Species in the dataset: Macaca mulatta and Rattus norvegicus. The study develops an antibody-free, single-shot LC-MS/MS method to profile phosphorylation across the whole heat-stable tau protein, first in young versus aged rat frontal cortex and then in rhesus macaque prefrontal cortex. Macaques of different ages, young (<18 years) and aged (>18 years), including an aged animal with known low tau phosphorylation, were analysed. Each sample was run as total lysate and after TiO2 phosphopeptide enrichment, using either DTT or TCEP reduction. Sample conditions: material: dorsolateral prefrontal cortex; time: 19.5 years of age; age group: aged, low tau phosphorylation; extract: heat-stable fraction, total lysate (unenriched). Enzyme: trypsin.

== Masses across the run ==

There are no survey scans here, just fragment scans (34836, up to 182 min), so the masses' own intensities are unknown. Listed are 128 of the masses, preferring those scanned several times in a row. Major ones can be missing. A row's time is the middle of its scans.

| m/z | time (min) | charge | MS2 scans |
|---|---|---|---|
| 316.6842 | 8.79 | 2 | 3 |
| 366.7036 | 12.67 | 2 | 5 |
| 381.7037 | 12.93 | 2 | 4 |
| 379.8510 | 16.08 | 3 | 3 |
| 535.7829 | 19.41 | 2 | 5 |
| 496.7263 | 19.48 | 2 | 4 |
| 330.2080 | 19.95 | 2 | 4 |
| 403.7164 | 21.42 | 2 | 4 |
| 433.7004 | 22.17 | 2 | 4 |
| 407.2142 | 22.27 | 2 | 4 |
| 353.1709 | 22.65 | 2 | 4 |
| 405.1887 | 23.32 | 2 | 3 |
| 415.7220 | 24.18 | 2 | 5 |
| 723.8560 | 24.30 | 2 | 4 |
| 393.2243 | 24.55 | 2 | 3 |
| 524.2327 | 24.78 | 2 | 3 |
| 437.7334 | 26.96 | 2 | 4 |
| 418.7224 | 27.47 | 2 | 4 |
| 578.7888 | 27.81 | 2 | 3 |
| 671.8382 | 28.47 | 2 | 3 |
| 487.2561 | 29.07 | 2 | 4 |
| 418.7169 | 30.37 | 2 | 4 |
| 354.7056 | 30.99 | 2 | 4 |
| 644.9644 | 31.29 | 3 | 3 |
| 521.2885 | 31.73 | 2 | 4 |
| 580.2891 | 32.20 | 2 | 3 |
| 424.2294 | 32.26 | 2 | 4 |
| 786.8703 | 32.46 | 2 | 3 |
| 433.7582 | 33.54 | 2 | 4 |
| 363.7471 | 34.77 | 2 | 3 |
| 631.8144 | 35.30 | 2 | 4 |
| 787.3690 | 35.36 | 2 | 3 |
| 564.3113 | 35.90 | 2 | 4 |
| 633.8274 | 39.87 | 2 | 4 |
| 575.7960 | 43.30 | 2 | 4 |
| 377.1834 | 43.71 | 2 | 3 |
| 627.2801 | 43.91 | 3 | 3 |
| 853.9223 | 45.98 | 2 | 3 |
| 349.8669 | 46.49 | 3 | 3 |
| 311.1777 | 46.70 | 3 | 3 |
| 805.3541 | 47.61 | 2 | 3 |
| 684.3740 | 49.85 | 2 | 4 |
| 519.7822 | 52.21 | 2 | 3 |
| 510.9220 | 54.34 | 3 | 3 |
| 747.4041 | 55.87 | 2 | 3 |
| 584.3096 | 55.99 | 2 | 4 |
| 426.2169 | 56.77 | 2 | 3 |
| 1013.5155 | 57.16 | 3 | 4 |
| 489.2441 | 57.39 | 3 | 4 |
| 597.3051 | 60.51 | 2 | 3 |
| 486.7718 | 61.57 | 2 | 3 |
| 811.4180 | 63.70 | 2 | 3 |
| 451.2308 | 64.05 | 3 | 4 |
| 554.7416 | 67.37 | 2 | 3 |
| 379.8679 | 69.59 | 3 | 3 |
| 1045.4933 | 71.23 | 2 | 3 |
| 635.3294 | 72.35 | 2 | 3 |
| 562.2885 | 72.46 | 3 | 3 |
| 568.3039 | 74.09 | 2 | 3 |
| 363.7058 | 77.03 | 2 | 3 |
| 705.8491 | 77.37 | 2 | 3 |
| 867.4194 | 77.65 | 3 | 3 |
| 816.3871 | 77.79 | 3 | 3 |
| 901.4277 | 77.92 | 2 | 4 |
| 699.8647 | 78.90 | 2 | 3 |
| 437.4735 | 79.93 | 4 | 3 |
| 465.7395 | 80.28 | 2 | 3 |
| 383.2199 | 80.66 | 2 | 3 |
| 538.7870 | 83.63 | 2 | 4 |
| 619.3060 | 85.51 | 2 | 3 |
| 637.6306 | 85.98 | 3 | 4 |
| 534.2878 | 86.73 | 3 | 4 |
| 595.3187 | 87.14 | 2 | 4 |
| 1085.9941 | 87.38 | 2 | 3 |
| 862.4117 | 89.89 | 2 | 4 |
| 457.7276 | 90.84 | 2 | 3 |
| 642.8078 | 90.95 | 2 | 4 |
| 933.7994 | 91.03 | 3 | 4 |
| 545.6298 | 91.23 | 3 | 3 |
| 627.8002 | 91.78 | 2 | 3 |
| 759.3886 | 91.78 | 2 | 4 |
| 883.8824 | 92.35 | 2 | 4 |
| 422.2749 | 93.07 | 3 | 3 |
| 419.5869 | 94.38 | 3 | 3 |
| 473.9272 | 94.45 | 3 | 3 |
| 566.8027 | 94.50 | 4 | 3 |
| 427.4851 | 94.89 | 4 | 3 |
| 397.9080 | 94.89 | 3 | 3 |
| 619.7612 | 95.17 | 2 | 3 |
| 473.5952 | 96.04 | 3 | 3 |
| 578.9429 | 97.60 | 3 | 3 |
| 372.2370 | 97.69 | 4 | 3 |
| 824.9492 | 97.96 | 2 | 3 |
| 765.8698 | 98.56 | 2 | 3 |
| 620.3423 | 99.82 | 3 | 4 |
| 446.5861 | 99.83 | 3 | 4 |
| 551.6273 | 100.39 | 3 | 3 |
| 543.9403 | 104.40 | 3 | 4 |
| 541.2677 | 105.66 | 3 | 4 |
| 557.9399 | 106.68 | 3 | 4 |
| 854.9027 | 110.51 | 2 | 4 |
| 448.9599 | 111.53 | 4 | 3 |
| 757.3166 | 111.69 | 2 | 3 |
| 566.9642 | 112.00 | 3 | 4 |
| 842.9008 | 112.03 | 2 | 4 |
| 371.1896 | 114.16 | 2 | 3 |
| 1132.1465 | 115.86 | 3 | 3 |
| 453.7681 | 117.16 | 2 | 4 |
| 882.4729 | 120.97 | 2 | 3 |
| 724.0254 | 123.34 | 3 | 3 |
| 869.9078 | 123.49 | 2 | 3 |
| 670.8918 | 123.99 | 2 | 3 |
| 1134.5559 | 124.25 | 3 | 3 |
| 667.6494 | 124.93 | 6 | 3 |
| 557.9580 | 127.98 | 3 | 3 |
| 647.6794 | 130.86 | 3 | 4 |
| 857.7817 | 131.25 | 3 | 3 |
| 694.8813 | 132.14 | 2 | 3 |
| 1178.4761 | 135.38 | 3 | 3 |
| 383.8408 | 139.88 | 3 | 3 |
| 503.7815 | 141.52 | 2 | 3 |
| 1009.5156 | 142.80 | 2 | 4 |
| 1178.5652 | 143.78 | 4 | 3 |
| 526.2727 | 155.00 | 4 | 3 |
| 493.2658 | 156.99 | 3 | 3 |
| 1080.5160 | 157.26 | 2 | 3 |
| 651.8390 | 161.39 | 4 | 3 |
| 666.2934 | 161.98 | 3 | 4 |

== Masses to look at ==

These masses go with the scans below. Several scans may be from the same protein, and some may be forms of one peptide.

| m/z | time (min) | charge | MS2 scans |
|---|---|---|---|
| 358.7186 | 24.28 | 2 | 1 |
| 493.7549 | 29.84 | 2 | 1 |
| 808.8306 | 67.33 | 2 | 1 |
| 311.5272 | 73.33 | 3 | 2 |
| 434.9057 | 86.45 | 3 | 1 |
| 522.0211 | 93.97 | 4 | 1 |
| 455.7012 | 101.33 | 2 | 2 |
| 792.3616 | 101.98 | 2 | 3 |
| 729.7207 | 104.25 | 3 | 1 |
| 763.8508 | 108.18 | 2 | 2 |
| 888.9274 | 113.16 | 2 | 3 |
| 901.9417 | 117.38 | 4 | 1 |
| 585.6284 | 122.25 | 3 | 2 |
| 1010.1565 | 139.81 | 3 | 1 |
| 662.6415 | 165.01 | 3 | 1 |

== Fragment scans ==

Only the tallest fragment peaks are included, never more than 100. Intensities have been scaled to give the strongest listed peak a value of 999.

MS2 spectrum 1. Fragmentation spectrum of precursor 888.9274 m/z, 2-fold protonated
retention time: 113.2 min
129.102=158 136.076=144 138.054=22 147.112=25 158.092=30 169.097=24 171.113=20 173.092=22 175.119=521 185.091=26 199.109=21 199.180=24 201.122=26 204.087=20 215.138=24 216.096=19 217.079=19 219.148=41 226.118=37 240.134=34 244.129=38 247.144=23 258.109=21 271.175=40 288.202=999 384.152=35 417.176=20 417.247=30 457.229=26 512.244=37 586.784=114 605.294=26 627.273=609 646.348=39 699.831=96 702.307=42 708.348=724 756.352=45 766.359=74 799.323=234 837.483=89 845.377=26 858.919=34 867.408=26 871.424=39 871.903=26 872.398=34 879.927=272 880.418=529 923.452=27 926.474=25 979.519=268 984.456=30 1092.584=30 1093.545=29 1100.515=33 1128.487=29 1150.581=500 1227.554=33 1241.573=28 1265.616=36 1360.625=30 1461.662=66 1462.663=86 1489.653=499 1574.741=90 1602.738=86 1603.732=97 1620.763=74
Likeliest peptide: VFDKDGNGYISAAELR with a sodium ion in place of a proton (+21.982 Da); the site is not settled (90%)
Matched peaks:
* 175.119 = y1
* 288.202 = y2
* 417.247 = y3
* 646.348 = y6
* 979.519 = y9
* 1150.581 = y11
* 1265.616 = y12
* 247.144 = b2
* 384.152 = b3
* 512.244 = b4
* 627.273 = b5
* 1489.653 = b14
* 1602.738 = b15
* 158.092 = y1-NH3
* 271.175 = y2-NH3
* 219.148 = a2
* 1461.662 = a14
* 1574.741 = a15
* 879.927 = prec-H2O(2+)
* 880.418 = prec-NH3(2+)
* 201.122 = internal IS
* 244.129 = internal KD
* 136.076 = immonium Y
* 1462.663 = a14 isotope
* 1603.732 = b15 isotope

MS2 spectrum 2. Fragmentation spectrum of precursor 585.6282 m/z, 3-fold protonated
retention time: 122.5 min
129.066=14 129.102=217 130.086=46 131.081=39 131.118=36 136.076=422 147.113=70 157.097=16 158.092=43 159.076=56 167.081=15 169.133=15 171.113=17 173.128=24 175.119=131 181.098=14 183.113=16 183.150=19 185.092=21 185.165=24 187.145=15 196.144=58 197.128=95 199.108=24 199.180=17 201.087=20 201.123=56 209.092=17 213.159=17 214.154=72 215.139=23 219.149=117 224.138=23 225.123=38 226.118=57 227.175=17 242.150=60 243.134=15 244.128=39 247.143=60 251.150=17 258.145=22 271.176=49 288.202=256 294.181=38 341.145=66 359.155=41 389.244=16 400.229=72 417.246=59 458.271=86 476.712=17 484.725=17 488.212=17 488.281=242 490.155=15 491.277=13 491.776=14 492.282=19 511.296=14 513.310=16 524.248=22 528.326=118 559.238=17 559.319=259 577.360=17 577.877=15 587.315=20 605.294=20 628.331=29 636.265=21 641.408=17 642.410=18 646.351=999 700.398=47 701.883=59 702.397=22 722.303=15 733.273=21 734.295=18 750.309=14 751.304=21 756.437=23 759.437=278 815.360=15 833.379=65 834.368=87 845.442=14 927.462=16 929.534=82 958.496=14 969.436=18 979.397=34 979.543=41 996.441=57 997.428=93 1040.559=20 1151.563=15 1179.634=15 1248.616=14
Relative to scan 1, the neutral mass is about 21.98 Da lighter. The peaks in common include scan 1's b2, y1, y2, y3 and y6. Shifted by that mass: scan 1's b5 to 605.294.
Likeliest peptide: VFDKDGNGYISAAELR (99%)
Matched peaks:
* 175.119 = y1
* 288.202 = y2
* 417.246 = y3
* 488.281 = y4
* 559.319 = y5
* 646.351 = y6
* 759.437 = y7
* 247.143 = b2
* 605.294 = b5
* 833.379 = b8
* 996.441 = b9
* 158.092 = y1-NH3
* 271.176 = y2-NH3
* 815.360 = b8-H2O
* 219.149 = a2
* 131.081 = internal SA-CO
* 159.076 = internal SA
* 173.128 = internal IS-CO
* 183.113 = internal IS-H2O
* 201.087 = internal AE
* 201.123 = internal IS
* 215.139 = internal EL-CO
* 225.123 = internal EL-H2O
* 243.134 = internal EL
* 244.128 = internal DK
* 359.155 = internal DKD
* 136.076 = immonium Y

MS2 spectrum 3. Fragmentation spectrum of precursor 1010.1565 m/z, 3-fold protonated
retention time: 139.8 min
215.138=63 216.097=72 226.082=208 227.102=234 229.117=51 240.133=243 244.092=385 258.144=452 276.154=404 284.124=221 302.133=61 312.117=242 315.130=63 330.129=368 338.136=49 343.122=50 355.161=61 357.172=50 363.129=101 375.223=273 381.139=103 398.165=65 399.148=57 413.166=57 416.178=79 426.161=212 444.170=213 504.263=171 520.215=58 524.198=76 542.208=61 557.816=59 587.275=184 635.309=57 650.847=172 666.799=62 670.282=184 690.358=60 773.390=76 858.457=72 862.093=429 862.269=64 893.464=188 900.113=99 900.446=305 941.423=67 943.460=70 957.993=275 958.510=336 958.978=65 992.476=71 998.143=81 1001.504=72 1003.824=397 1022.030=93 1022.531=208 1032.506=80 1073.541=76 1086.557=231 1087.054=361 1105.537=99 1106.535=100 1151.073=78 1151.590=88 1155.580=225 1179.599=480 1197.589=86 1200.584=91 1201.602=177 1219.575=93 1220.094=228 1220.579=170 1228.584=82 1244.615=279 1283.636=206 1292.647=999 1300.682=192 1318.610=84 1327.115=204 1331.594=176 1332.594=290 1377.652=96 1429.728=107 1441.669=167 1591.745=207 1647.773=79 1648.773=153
Likeliest peptide: unassigned
Some peaks fit a peptide that may have been co-isolated: EAENPEGEEKEAATLEGERPLLMEVEK, charge 3, m/z 1009.82; its peaks: y2 276.154, b3 330.129, y3 375.223, b4 444.170, y4 504.263, y5 635.309, y12 1429.728

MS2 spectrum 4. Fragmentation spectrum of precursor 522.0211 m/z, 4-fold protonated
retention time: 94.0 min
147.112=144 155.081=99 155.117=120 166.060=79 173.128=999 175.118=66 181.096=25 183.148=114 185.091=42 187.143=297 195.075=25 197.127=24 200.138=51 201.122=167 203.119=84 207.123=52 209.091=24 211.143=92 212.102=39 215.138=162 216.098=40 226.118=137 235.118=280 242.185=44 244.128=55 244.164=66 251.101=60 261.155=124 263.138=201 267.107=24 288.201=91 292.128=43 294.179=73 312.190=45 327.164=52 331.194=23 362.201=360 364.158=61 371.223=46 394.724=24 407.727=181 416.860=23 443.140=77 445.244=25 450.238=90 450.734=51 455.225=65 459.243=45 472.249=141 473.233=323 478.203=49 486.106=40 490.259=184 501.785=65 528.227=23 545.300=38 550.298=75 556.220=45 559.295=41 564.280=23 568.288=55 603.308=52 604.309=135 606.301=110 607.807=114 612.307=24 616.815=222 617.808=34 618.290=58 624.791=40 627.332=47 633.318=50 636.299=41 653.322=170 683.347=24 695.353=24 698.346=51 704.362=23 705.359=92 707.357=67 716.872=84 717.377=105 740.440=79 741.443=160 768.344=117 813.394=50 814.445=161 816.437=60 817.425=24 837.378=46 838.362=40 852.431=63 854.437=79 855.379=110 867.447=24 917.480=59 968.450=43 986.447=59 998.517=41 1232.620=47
Likeliest peptide: SLPHENKPLTLSDYQTNK (99%)
Matched peaks:
* 147.112 = y1
* 261.155 = y2
* 362.201 = y3
* 490.259 = y4
* 653.322 = y5
* 327.164 = y5(2+)
* 768.344 = y6
* 855.379 = y7
* 201.122 = b2
* 564.280 = b5
* 559.295 = b10(2+)
* 716.872 = b13(2+)
* 244.128 = y2-NH3
* 472.249 = y4-H2O
* 473.233 = y4-NH3
* 636.299 = y5-NH3
* 550.298 = b10-H2O(2+)
* 173.128 = a2
* 294.179 = internal PLT-H2O
* 312.190 = internal PLT
* 364.158 = internal PHE
* 478.203 = internal PHEN
* 627.332 = internal PLTLSD
* 717.377 = b13(2+) isotope

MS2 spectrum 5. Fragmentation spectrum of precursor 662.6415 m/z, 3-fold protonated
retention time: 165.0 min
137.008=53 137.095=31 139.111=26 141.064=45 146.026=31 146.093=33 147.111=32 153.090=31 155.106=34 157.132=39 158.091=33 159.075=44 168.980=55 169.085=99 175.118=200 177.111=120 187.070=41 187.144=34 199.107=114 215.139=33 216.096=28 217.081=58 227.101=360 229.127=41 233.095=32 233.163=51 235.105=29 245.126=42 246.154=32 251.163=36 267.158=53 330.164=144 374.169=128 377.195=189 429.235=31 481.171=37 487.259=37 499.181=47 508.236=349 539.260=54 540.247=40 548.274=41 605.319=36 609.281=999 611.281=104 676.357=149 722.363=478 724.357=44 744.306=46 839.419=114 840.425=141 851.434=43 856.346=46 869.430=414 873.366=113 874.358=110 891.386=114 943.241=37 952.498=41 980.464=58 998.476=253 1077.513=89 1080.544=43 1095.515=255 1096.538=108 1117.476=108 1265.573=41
Likeliest peptide: ADGNGTIDFPEFLTMMAR (99%)
Matched peaks:
* 175.118 = y1
* 246.154 = y2
* 377.195 = y3
* 508.236 = y4
* 609.281 = y5
* 722.363 = y6
* 869.430 = y7
* 998.476 = y8
* 1095.515 = y9
* 548.274 = y9(2+)
* 187.070 = b2
* 744.306 = b8
* 891.386 = b9
* 1117.476 = b11
* 158.091 = y1-NH3
* 229.127 = y2-NH3
* 851.434 = y7-H2O
* 980.464 = y8-H2O
* 1077.513 = y9-H2O
* 539.260 = y9-H2O(2+)
* 499.181 = b6-NH3
* 611.281 = b7-H2O
* 873.366 = b9-H2O
* 874.358 = b9-NH3
* 159.075 = a2
* 216.096 = a3
* 187.144 = internal TI-CO
* 199.107 = internal PE-CO
* 215.139 = internal TI
* 227.101 = internal PE
* 233.095 = internal TM
* 245.126 = internal FP
* 330.164 = internal TID
* 374.169 = internal FPE

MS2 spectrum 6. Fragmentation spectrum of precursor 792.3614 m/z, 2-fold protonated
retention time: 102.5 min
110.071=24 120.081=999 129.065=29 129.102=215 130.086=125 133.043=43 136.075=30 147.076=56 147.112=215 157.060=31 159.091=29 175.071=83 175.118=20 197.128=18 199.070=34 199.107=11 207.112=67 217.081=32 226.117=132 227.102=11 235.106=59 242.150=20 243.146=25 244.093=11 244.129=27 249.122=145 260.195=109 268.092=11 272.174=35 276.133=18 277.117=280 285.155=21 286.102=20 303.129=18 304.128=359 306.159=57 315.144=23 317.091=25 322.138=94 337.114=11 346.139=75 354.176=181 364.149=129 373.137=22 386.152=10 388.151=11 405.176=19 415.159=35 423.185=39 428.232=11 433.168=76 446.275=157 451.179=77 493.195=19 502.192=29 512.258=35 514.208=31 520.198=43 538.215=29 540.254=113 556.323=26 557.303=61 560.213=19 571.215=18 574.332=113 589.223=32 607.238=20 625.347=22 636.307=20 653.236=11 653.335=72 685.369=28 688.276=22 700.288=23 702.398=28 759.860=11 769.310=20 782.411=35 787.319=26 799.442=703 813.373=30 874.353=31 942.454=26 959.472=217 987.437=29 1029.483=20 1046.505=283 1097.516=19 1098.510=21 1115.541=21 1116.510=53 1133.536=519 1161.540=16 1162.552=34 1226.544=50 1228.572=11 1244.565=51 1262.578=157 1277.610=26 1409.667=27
Likeliest peptide: SSFESSC(+57.02)PQQWIK (99%)
Matched peaks:
* 147.112 = y1
* 260.195 = y2
* 446.275 = y3
* 574.332 = y4
* 799.442 = y6
* 959.472 = y7
* 1046.505 = y8
* 1133.536 = y9
* 1262.578 = y10
* 175.071 = b2
* 322.138 = b3
* 451.179 = b4
* 538.215 = b5
* 129.102 = y1-H2O
* 130.086 = y1-NH3
* 556.323 = y4-H2O
* 557.303 = y4-NH3
* 685.369 = y5-NH3
* 782.411 = y6-NH3
* 942.454 = y7-NH3
* 1029.483 = y8-NH3
* 1116.510 = y9-NH3
* 1244.565 = y10-H2O
* 157.060 = b2-H2O
* 304.128 = b3-H2O
* 433.168 = b4-H2O
* 520.198 = b5-H2O
* 607.238 = b6-H2O
* 147.076 = a2
* 423.185 = a4
* 199.070 = internal ES-H2O
* 207.112 = internal SF-CO
* 217.081 = internal ES
* 226.117 = internal PQ
* 235.106 = internal SF
* 249.122 = internal FE-CO
* 277.117 = internal FE
* 315.144 = internal QW
* 346.139 = internal SFE-H2O
* 354.176 = internal PQQ
* 364.149 = internal SFE
* 514.208 = internal C(+57.02)PQQ
* 540.254 = internal PQQW
* 653.335 = internal PQQWI
* 120.081 = immonium F
* 133.043 = immonium C(cam)
* 159.091 = immonium W

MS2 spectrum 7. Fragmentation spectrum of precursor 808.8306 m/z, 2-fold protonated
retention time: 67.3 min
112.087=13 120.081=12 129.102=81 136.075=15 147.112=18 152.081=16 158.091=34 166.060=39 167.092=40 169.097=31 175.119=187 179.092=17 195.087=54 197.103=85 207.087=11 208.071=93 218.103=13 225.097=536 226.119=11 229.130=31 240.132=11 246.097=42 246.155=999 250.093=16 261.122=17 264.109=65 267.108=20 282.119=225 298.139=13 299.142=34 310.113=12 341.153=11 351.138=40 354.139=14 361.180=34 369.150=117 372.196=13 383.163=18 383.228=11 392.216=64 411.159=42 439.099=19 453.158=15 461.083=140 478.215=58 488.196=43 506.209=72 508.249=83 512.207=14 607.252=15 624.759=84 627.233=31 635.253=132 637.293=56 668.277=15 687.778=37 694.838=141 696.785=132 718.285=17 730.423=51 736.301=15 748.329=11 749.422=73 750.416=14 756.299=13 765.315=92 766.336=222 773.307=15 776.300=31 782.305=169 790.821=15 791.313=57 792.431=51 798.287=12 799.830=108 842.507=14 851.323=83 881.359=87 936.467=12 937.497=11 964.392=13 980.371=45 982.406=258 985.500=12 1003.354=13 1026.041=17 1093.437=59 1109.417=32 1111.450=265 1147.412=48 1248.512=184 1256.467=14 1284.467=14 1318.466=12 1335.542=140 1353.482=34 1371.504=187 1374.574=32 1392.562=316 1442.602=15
Likeliest peptide: no reliable match

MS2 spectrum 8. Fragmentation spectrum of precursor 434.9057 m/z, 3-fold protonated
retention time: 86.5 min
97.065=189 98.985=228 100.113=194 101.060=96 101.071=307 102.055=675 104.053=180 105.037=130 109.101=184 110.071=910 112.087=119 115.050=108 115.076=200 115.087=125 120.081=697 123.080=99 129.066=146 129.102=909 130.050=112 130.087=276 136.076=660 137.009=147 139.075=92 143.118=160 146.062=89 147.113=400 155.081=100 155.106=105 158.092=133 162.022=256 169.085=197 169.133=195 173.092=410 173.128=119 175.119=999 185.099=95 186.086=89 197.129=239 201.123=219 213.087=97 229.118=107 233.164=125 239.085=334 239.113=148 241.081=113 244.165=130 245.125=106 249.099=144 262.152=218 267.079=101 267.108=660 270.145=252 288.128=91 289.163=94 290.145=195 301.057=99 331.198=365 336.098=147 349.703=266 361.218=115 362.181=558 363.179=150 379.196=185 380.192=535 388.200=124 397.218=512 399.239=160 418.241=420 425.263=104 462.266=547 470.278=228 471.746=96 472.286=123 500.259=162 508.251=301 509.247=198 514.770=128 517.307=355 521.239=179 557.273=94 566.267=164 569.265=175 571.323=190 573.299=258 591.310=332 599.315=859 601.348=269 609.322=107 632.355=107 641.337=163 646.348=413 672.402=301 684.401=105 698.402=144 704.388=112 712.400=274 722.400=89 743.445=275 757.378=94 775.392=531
Likeliest peptide: RLEAELETVSR (99%)
Matched peaks:
* 175.119 = y1
* 262.152 = y2
* 361.218 = y3
* 462.266 = y4
* 591.310 = y5
* 704.388 = y6
* 399.239 = b3
* 470.278 = b4
* 599.315 = b5
* 712.400 = b6
* 471.746 = b8(2+)
* 158.092 = y1-NH3
* 245.125 = y2-NH3
* 573.299 = y5-H2O
* 508.251 = y9-H2O(2+)
* 571.323 = a5
* 684.401 = a6
* 102.055 = immonium E
* 112.087 = immonium R-NH3

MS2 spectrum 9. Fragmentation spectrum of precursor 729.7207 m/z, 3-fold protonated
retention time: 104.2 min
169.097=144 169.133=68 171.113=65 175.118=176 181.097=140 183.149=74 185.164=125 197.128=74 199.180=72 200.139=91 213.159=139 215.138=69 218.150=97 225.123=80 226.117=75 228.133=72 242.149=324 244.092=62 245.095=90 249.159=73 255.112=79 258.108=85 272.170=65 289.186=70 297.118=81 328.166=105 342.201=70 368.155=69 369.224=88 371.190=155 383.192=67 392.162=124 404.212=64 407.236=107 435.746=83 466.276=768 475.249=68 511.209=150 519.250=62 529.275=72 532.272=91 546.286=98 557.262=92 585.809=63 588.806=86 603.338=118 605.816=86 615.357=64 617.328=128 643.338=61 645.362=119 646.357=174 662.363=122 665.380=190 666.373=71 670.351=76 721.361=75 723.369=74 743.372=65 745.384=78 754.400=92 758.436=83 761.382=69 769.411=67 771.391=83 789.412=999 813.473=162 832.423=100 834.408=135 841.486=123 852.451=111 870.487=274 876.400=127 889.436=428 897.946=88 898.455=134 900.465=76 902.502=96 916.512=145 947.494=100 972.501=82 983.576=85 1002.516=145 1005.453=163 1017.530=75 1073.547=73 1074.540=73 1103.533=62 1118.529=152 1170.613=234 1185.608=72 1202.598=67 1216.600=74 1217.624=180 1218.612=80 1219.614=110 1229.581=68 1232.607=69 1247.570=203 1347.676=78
Likeliest peptide: NLKEQGVTFPAIGSQAAEQAK (99%)
Matched peaks:
* 218.150 = y2
* 475.249 = y4
* 546.286 = y5
* 617.328 = y6
* 745.384 = y7
* 832.423 = y8
* 889.436 = y9
* 1002.516 = y10
* 1073.547 = y11
* 1170.613 = y12
* 585.809 = y12(2+)
* 228.133 = b2
* 670.351 = b6
* 769.411 = b7
* 1017.530 = b9
* 1185.608 = b11
* 852.451 = b8-H2O
* 200.139 = a2
Likely co-fragmented peptide: KLASQGDSISSQLGPIHPPPR, charge 3, m/z 729.06; its peaks: y1 175.118, y2 272.170, y3 369.224, y4 466.276, y5 603.338, y7 813.473, y8 870.487, y9 983.576, b11 1074.540, b12 1202.598

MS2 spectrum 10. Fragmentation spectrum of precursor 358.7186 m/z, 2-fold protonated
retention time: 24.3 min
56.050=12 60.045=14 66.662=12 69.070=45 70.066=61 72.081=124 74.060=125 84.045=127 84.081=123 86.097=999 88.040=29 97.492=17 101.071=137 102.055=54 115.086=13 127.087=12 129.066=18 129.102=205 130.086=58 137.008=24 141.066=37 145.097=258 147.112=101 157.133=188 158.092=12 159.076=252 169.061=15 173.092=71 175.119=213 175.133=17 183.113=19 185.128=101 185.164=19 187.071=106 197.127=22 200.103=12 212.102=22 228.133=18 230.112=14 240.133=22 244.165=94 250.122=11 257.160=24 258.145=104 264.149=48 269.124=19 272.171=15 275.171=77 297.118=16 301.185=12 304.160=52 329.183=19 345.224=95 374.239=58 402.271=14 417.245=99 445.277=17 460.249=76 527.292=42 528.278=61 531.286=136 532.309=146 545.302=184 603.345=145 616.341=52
Likeliest peptide: IASAVQK (99%)
Matched peaks:
* 147.112 = y1
* 275.171 = y2
* 374.239 = y3
* 445.277 = y4
* 532.309 = y5
* 603.345 = y6
* 185.128 = b2
* 129.102 = y1-H2O
* 130.086 = y1-NH3
* 257.160 = y2-H2O
* 258.145 = y2-NH3
* 157.133 = a2
* 244.165 = a3
* 141.066 = internal AS-H2O
* 159.076 = internal AS
* 212.102 = internal ASA-H2O
* 228.133 = internal VQ
* 230.112 = internal ASA
* 329.183 = internal ASAV
* 60.045 = immonium S
* 72.081 = immonium V
* 84.045 = immonium Q-NH3
* 84.081 = immonium K-NH3
* 86.097 = immonium L/I
* 101.071 = immonium Q

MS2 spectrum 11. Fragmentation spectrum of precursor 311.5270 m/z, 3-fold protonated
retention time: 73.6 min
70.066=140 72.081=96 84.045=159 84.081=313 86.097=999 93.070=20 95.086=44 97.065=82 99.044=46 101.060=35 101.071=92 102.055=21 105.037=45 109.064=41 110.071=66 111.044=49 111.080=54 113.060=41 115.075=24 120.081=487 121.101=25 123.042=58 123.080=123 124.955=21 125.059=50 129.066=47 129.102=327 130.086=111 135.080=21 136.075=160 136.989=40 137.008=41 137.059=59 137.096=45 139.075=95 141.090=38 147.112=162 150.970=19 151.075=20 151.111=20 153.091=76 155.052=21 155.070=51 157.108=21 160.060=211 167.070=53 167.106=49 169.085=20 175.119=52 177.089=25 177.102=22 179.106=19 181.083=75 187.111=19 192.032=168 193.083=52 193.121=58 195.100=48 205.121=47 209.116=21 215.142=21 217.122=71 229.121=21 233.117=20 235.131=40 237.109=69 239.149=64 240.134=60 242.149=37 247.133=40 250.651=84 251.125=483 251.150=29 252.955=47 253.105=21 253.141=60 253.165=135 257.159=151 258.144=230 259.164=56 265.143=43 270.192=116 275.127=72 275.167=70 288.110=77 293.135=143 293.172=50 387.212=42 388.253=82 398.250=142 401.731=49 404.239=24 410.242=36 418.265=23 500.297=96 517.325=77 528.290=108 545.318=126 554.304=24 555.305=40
Likeliest peptide: LRQFLQK (99%)
Matched peaks:
* 147.112 = y1
* 275.167 = y2
* 388.253 = y3
* 410.242 = y6(2+)
* 270.192 = b2
* 398.250 = b3
* 545.318 = b4
* 129.102 = y1-H2O
* 130.086 = y1-NH3
* 257.159 = y2-H2O
* 258.144 = y2-NH3
* 401.731 = y6-NH3(2+)
* 253.165 = b2-NH3
* 528.290 = b4-NH3
* 517.325 = a4
* 84.045 = immonium Q-NH3
* 84.081 = immonium K-NH3
* 86.097 = immonium L/I
* 101.071 = immonium Q
* 120.081 = immonium F

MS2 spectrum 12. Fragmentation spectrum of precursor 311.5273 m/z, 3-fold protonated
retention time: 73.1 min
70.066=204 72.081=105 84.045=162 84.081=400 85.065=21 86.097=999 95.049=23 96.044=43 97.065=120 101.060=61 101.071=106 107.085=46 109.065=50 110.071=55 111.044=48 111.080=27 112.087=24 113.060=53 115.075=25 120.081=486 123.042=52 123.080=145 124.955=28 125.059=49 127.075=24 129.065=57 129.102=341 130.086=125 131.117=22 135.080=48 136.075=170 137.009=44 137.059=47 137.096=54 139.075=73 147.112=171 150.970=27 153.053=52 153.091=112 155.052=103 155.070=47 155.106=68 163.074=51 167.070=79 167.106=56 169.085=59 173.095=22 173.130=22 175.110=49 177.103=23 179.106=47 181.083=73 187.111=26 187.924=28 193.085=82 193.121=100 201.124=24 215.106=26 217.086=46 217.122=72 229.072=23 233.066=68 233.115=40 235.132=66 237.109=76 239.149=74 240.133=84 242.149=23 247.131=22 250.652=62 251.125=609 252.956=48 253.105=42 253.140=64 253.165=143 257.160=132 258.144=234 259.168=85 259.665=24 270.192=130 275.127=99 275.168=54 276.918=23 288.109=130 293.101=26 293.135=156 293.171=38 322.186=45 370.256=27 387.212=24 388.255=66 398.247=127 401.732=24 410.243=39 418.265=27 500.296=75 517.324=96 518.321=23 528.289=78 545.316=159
The same precursor as scan 11. Recurring here: that scan's b2, b3, b4, y1, y2, y3 and y6(2+).
Likeliest peptide: LRQFLQK (99%)
Matched peaks:
* 147.112 = y1
* 275.168 = y2
* 388.255 = y3
* 410.243 = y6(2+)
* 270.192 = b2
* 398.247 = b3
* 545.316 = b4
* 129.102 = y1-H2O
* 130.086 = y1-NH3
* 257.160 = y2-H2O
* 258.144 = y2-NH3
* 401.732 = y6-NH3(2+)
* 253.165 = b2-NH3
* 528.289 = b4-NH3
* 370.256 = a3
* 517.324 = a4
* 84.045 = immonium Q-NH3
* 84.081 = immonium K-NH3
* 86.097 = immonium L/I
* 101.071 = immonium Q
* 112.087 = immonium R-NH3
* 120.081 = immonium F

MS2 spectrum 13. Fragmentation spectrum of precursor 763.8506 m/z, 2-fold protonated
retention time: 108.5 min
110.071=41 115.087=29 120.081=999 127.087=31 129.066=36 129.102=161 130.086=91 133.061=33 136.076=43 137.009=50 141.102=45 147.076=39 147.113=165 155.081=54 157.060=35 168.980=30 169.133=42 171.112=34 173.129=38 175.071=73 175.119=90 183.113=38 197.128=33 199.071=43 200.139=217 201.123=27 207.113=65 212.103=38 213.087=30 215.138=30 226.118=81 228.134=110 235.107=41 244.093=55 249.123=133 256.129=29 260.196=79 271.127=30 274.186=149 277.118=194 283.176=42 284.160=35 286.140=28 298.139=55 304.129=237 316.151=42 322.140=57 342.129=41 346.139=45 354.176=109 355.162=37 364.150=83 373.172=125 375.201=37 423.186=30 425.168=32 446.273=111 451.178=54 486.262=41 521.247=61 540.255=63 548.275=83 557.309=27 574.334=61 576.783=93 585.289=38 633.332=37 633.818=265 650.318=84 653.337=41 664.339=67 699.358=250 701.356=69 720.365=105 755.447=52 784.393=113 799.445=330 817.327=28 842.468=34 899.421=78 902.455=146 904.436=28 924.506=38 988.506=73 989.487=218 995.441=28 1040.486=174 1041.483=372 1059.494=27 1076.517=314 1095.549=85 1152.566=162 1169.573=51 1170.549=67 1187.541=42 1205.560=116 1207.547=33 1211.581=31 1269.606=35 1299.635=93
Against scan 6, this peptide measures about 57.02 Da lighter. The peaks in common include that scan's b2, b3, b4, y1, y2, y3, y4 and y6. Shifted by that mass: scan 6's y7 to 902.455, y8 to 989.487, y9 to 1076.517, y10 to 1205.560.
Likeliest peptide: SSFESSCPQQWIK (99%)
Matched peaks:
* 147.113 = y1
* 260.196 = y2
* 446.273 = y3
* 574.334 = y4
* 799.445 = y6
* 902.455 = y7
* 989.487 = y8
* 1076.517 = y9
* 1205.560 = y10
* 175.071 = b2
* 322.140 = b3
* 451.178 = b4
* 129.102 = y1-H2O
* 130.086 = y1-NH3
* 557.309 = y4-NH3
* 1059.494 = y9-NH3
* 1187.541 = y10-H2O
* 157.060 = b2-H2O
* 304.129 = b3-H2O
* 147.076 = a2
* 423.186 = a4
* 346.139 = internal SFE-H2O
* 354.176 = internal PQQ
* 364.150 = internal SFE
* 540.255 = internal PQQW
* 653.337 = internal PQQWI
* 120.081 = immonium F

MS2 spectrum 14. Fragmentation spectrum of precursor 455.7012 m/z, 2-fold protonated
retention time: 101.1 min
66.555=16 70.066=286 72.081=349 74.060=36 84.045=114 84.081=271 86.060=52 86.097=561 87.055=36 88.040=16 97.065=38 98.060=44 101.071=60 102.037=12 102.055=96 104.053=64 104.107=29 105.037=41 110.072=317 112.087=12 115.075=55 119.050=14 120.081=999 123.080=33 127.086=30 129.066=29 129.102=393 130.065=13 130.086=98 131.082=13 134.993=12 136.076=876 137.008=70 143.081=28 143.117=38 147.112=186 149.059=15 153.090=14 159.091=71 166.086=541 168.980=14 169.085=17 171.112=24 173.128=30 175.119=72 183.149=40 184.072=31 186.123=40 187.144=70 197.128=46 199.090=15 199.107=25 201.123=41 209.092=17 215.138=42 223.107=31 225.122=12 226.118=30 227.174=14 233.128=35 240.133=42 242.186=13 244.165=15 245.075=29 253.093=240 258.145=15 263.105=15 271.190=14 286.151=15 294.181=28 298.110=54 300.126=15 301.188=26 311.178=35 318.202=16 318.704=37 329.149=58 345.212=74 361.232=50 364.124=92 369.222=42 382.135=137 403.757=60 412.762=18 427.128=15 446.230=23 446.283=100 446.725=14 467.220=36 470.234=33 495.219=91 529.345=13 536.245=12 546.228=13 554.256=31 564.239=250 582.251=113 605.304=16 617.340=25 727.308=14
Likeliest peptide: HDELSYF (98%)
Matched peaks:
* 166.086 = y1
* 329.149 = y2
* 253.093 = b2
* 382.135 = b3
* 495.219 = b4
* 582.251 = b5
* 364.124 = b3-H2O
* 564.239 = b5-H2O
* 727.308 = b6-H2O
* 467.220 = a4
* 554.256 = a5
* 173.128 = internal LS-CO
* 201.123 = internal LS
* 245.075 = internal DE
* 84.045 = immonium E-H2O
* 86.097 = immonium L/I
* 88.040 = immonium D
* 102.055 = immonium E
* 110.072 = immonium H
* 120.081 = immonium F
* 136.076 = immonium Y

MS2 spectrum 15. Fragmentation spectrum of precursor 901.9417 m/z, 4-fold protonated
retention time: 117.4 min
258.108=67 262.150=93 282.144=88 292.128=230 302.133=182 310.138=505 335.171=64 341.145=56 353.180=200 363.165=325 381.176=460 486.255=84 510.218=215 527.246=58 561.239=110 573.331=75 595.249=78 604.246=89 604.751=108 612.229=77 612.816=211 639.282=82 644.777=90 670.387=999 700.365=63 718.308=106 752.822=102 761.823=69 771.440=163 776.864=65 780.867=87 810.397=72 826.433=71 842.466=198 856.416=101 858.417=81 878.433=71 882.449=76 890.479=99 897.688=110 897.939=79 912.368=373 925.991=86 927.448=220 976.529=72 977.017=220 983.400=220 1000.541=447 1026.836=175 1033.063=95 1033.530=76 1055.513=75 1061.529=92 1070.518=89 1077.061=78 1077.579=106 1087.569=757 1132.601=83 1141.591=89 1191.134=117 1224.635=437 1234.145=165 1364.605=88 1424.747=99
Likeliest peptide: QPTAEGSGSDAHSVESLTAQNLSLHSGTATPPLTSR (90%)
Matched peaks:
* 262.150 = y2
* 573.331 = y5
* 670.387 = y6
* 771.440 = y7
* 842.466 = y8
* 1000.541 = y10
* 1087.569 = y11
* 1224.635 = y12
* 612.816 = y12(2+)
* 1424.747 = y14
* 826.433 = y16(2+)
* 890.479 = y17(2+)
* 925.991 = y18(2+)
* 976.529 = y19(2+)
* 1033.063 = y20(2+)
* 1234.145 = y24(2+)
* 1026.836 = y31(3+)
* 527.246 = b5
* 1132.601 = y22-NH3(2+)
* 310.138 = b3-NH3
* 381.176 = b4-NH3
* 510.218 = b5-NH3
* 912.368 = b10-H2O
* 983.400 = b11-H2O
* 561.239 = b12-NH3(2+)
* 604.246 = b13-H2O(2+)
* 604.751 = b13-NH3(2+)
* 718.308 = b15-H2O(2+)
* 761.823 = b16-H2O(2+)
* 897.688 = prec-NH3(4+)
* 258.108 = internal AEG
* 302.133 = internal TAE
* 897.939 = prec-NH3(4+) isotope

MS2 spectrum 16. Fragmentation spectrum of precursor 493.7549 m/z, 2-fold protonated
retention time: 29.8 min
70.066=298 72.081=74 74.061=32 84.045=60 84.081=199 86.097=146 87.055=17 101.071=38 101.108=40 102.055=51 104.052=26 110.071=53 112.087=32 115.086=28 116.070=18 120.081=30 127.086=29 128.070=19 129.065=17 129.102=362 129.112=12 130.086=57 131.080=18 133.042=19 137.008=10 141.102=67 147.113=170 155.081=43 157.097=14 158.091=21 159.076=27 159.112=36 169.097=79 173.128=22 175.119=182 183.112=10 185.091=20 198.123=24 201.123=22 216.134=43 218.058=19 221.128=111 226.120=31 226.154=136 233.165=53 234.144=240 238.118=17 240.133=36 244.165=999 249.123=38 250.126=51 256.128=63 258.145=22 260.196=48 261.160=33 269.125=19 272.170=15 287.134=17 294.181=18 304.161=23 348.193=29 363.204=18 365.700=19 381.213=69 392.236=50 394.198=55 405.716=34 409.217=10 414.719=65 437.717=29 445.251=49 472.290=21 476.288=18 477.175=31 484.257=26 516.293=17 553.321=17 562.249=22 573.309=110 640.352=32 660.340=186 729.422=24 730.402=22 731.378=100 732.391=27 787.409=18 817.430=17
Likeliest peptide: TGPASGAGAAAR (99%)
Matched peaks:
* 175.119 = y1
* 445.251 = y5
* 516.293 = y6
* 573.309 = y7
* 660.340 = y8
* 731.378 = y9
* 414.719 = y10(2+)
* 159.076 = b2
* 256.128 = b3
* 158.091 = y1-NH3
* 405.716 = y10-H2O(2+)
* 238.118 = b3-H2O
* 74.061 = a1
* 131.080 = a2
* 226.120 = internal GPA
* 287.134 = internal ASGA
* 70.066 = immonium P
* 112.087 = immonium R-NH3
* 129.112 = immonium R

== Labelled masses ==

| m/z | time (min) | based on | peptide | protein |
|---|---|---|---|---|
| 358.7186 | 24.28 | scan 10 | IASAVQK | LAMC1 |
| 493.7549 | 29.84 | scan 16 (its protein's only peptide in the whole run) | TGPASGAGAAAR | SHISA7 (rests on one peptide) |
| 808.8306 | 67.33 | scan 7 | unlabelled | - |
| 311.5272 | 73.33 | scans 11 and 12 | LRQFLQK | SST |
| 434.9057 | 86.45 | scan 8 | RLEAELETVSR | CLIP2 |
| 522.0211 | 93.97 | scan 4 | SLPHENKPLTLSDYQTNK | CSTB |
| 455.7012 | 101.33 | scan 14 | HDELSYF | CSTB |
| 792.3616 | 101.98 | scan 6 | SSFESSC(+57.02)PQQWIK | Cytochrome c oxidase assembly factor 6 homolog (A0A8J8YG66) |
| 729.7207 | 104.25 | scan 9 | NLKEQGVTFPAIGSQAAEQAK | STAM |
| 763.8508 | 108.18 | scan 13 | SSFESSCPQQWIK | Cytochrome c oxidase assembly factor 6 homolog (A0A8J8YG66) |
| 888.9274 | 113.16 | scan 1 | VFDKDGNGYISAAELR + a sodium ion in place of a proton (+21.982 Da) (site open) | Calm1 |
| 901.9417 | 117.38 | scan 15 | QPTAEGSGSDAHSVESLTAQNLSLHSGTATPPLTSR | CLIP2 |
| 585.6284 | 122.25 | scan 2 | VFDKDGNGYISAAELR | Calm1 |
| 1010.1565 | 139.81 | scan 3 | unlabelled | - |
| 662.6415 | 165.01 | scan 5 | ADGNGTIDFPEFLTMMAR | Calm1 |

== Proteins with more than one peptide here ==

- Scans 1, 2 and 5: 2 peptides of Calmodulin-1 (Calm1, P0DP29, Rattus norvegicus). These scans cover residues 58-75 and 92-107 of its 149 residues.
- Scans 4 and 14: 2 peptides of Cystatin-B (CSTB, H9EXJ7). These scans cover residues 72-89 and 92-98 of its 98 residues.
- Scans 8 and 15: 2 peptides of CAP-Gly domain containing linker protein 2 (CLIP2, I2CUS1). These scans cover residues 148-183 and 876-886 of its 1046 residues.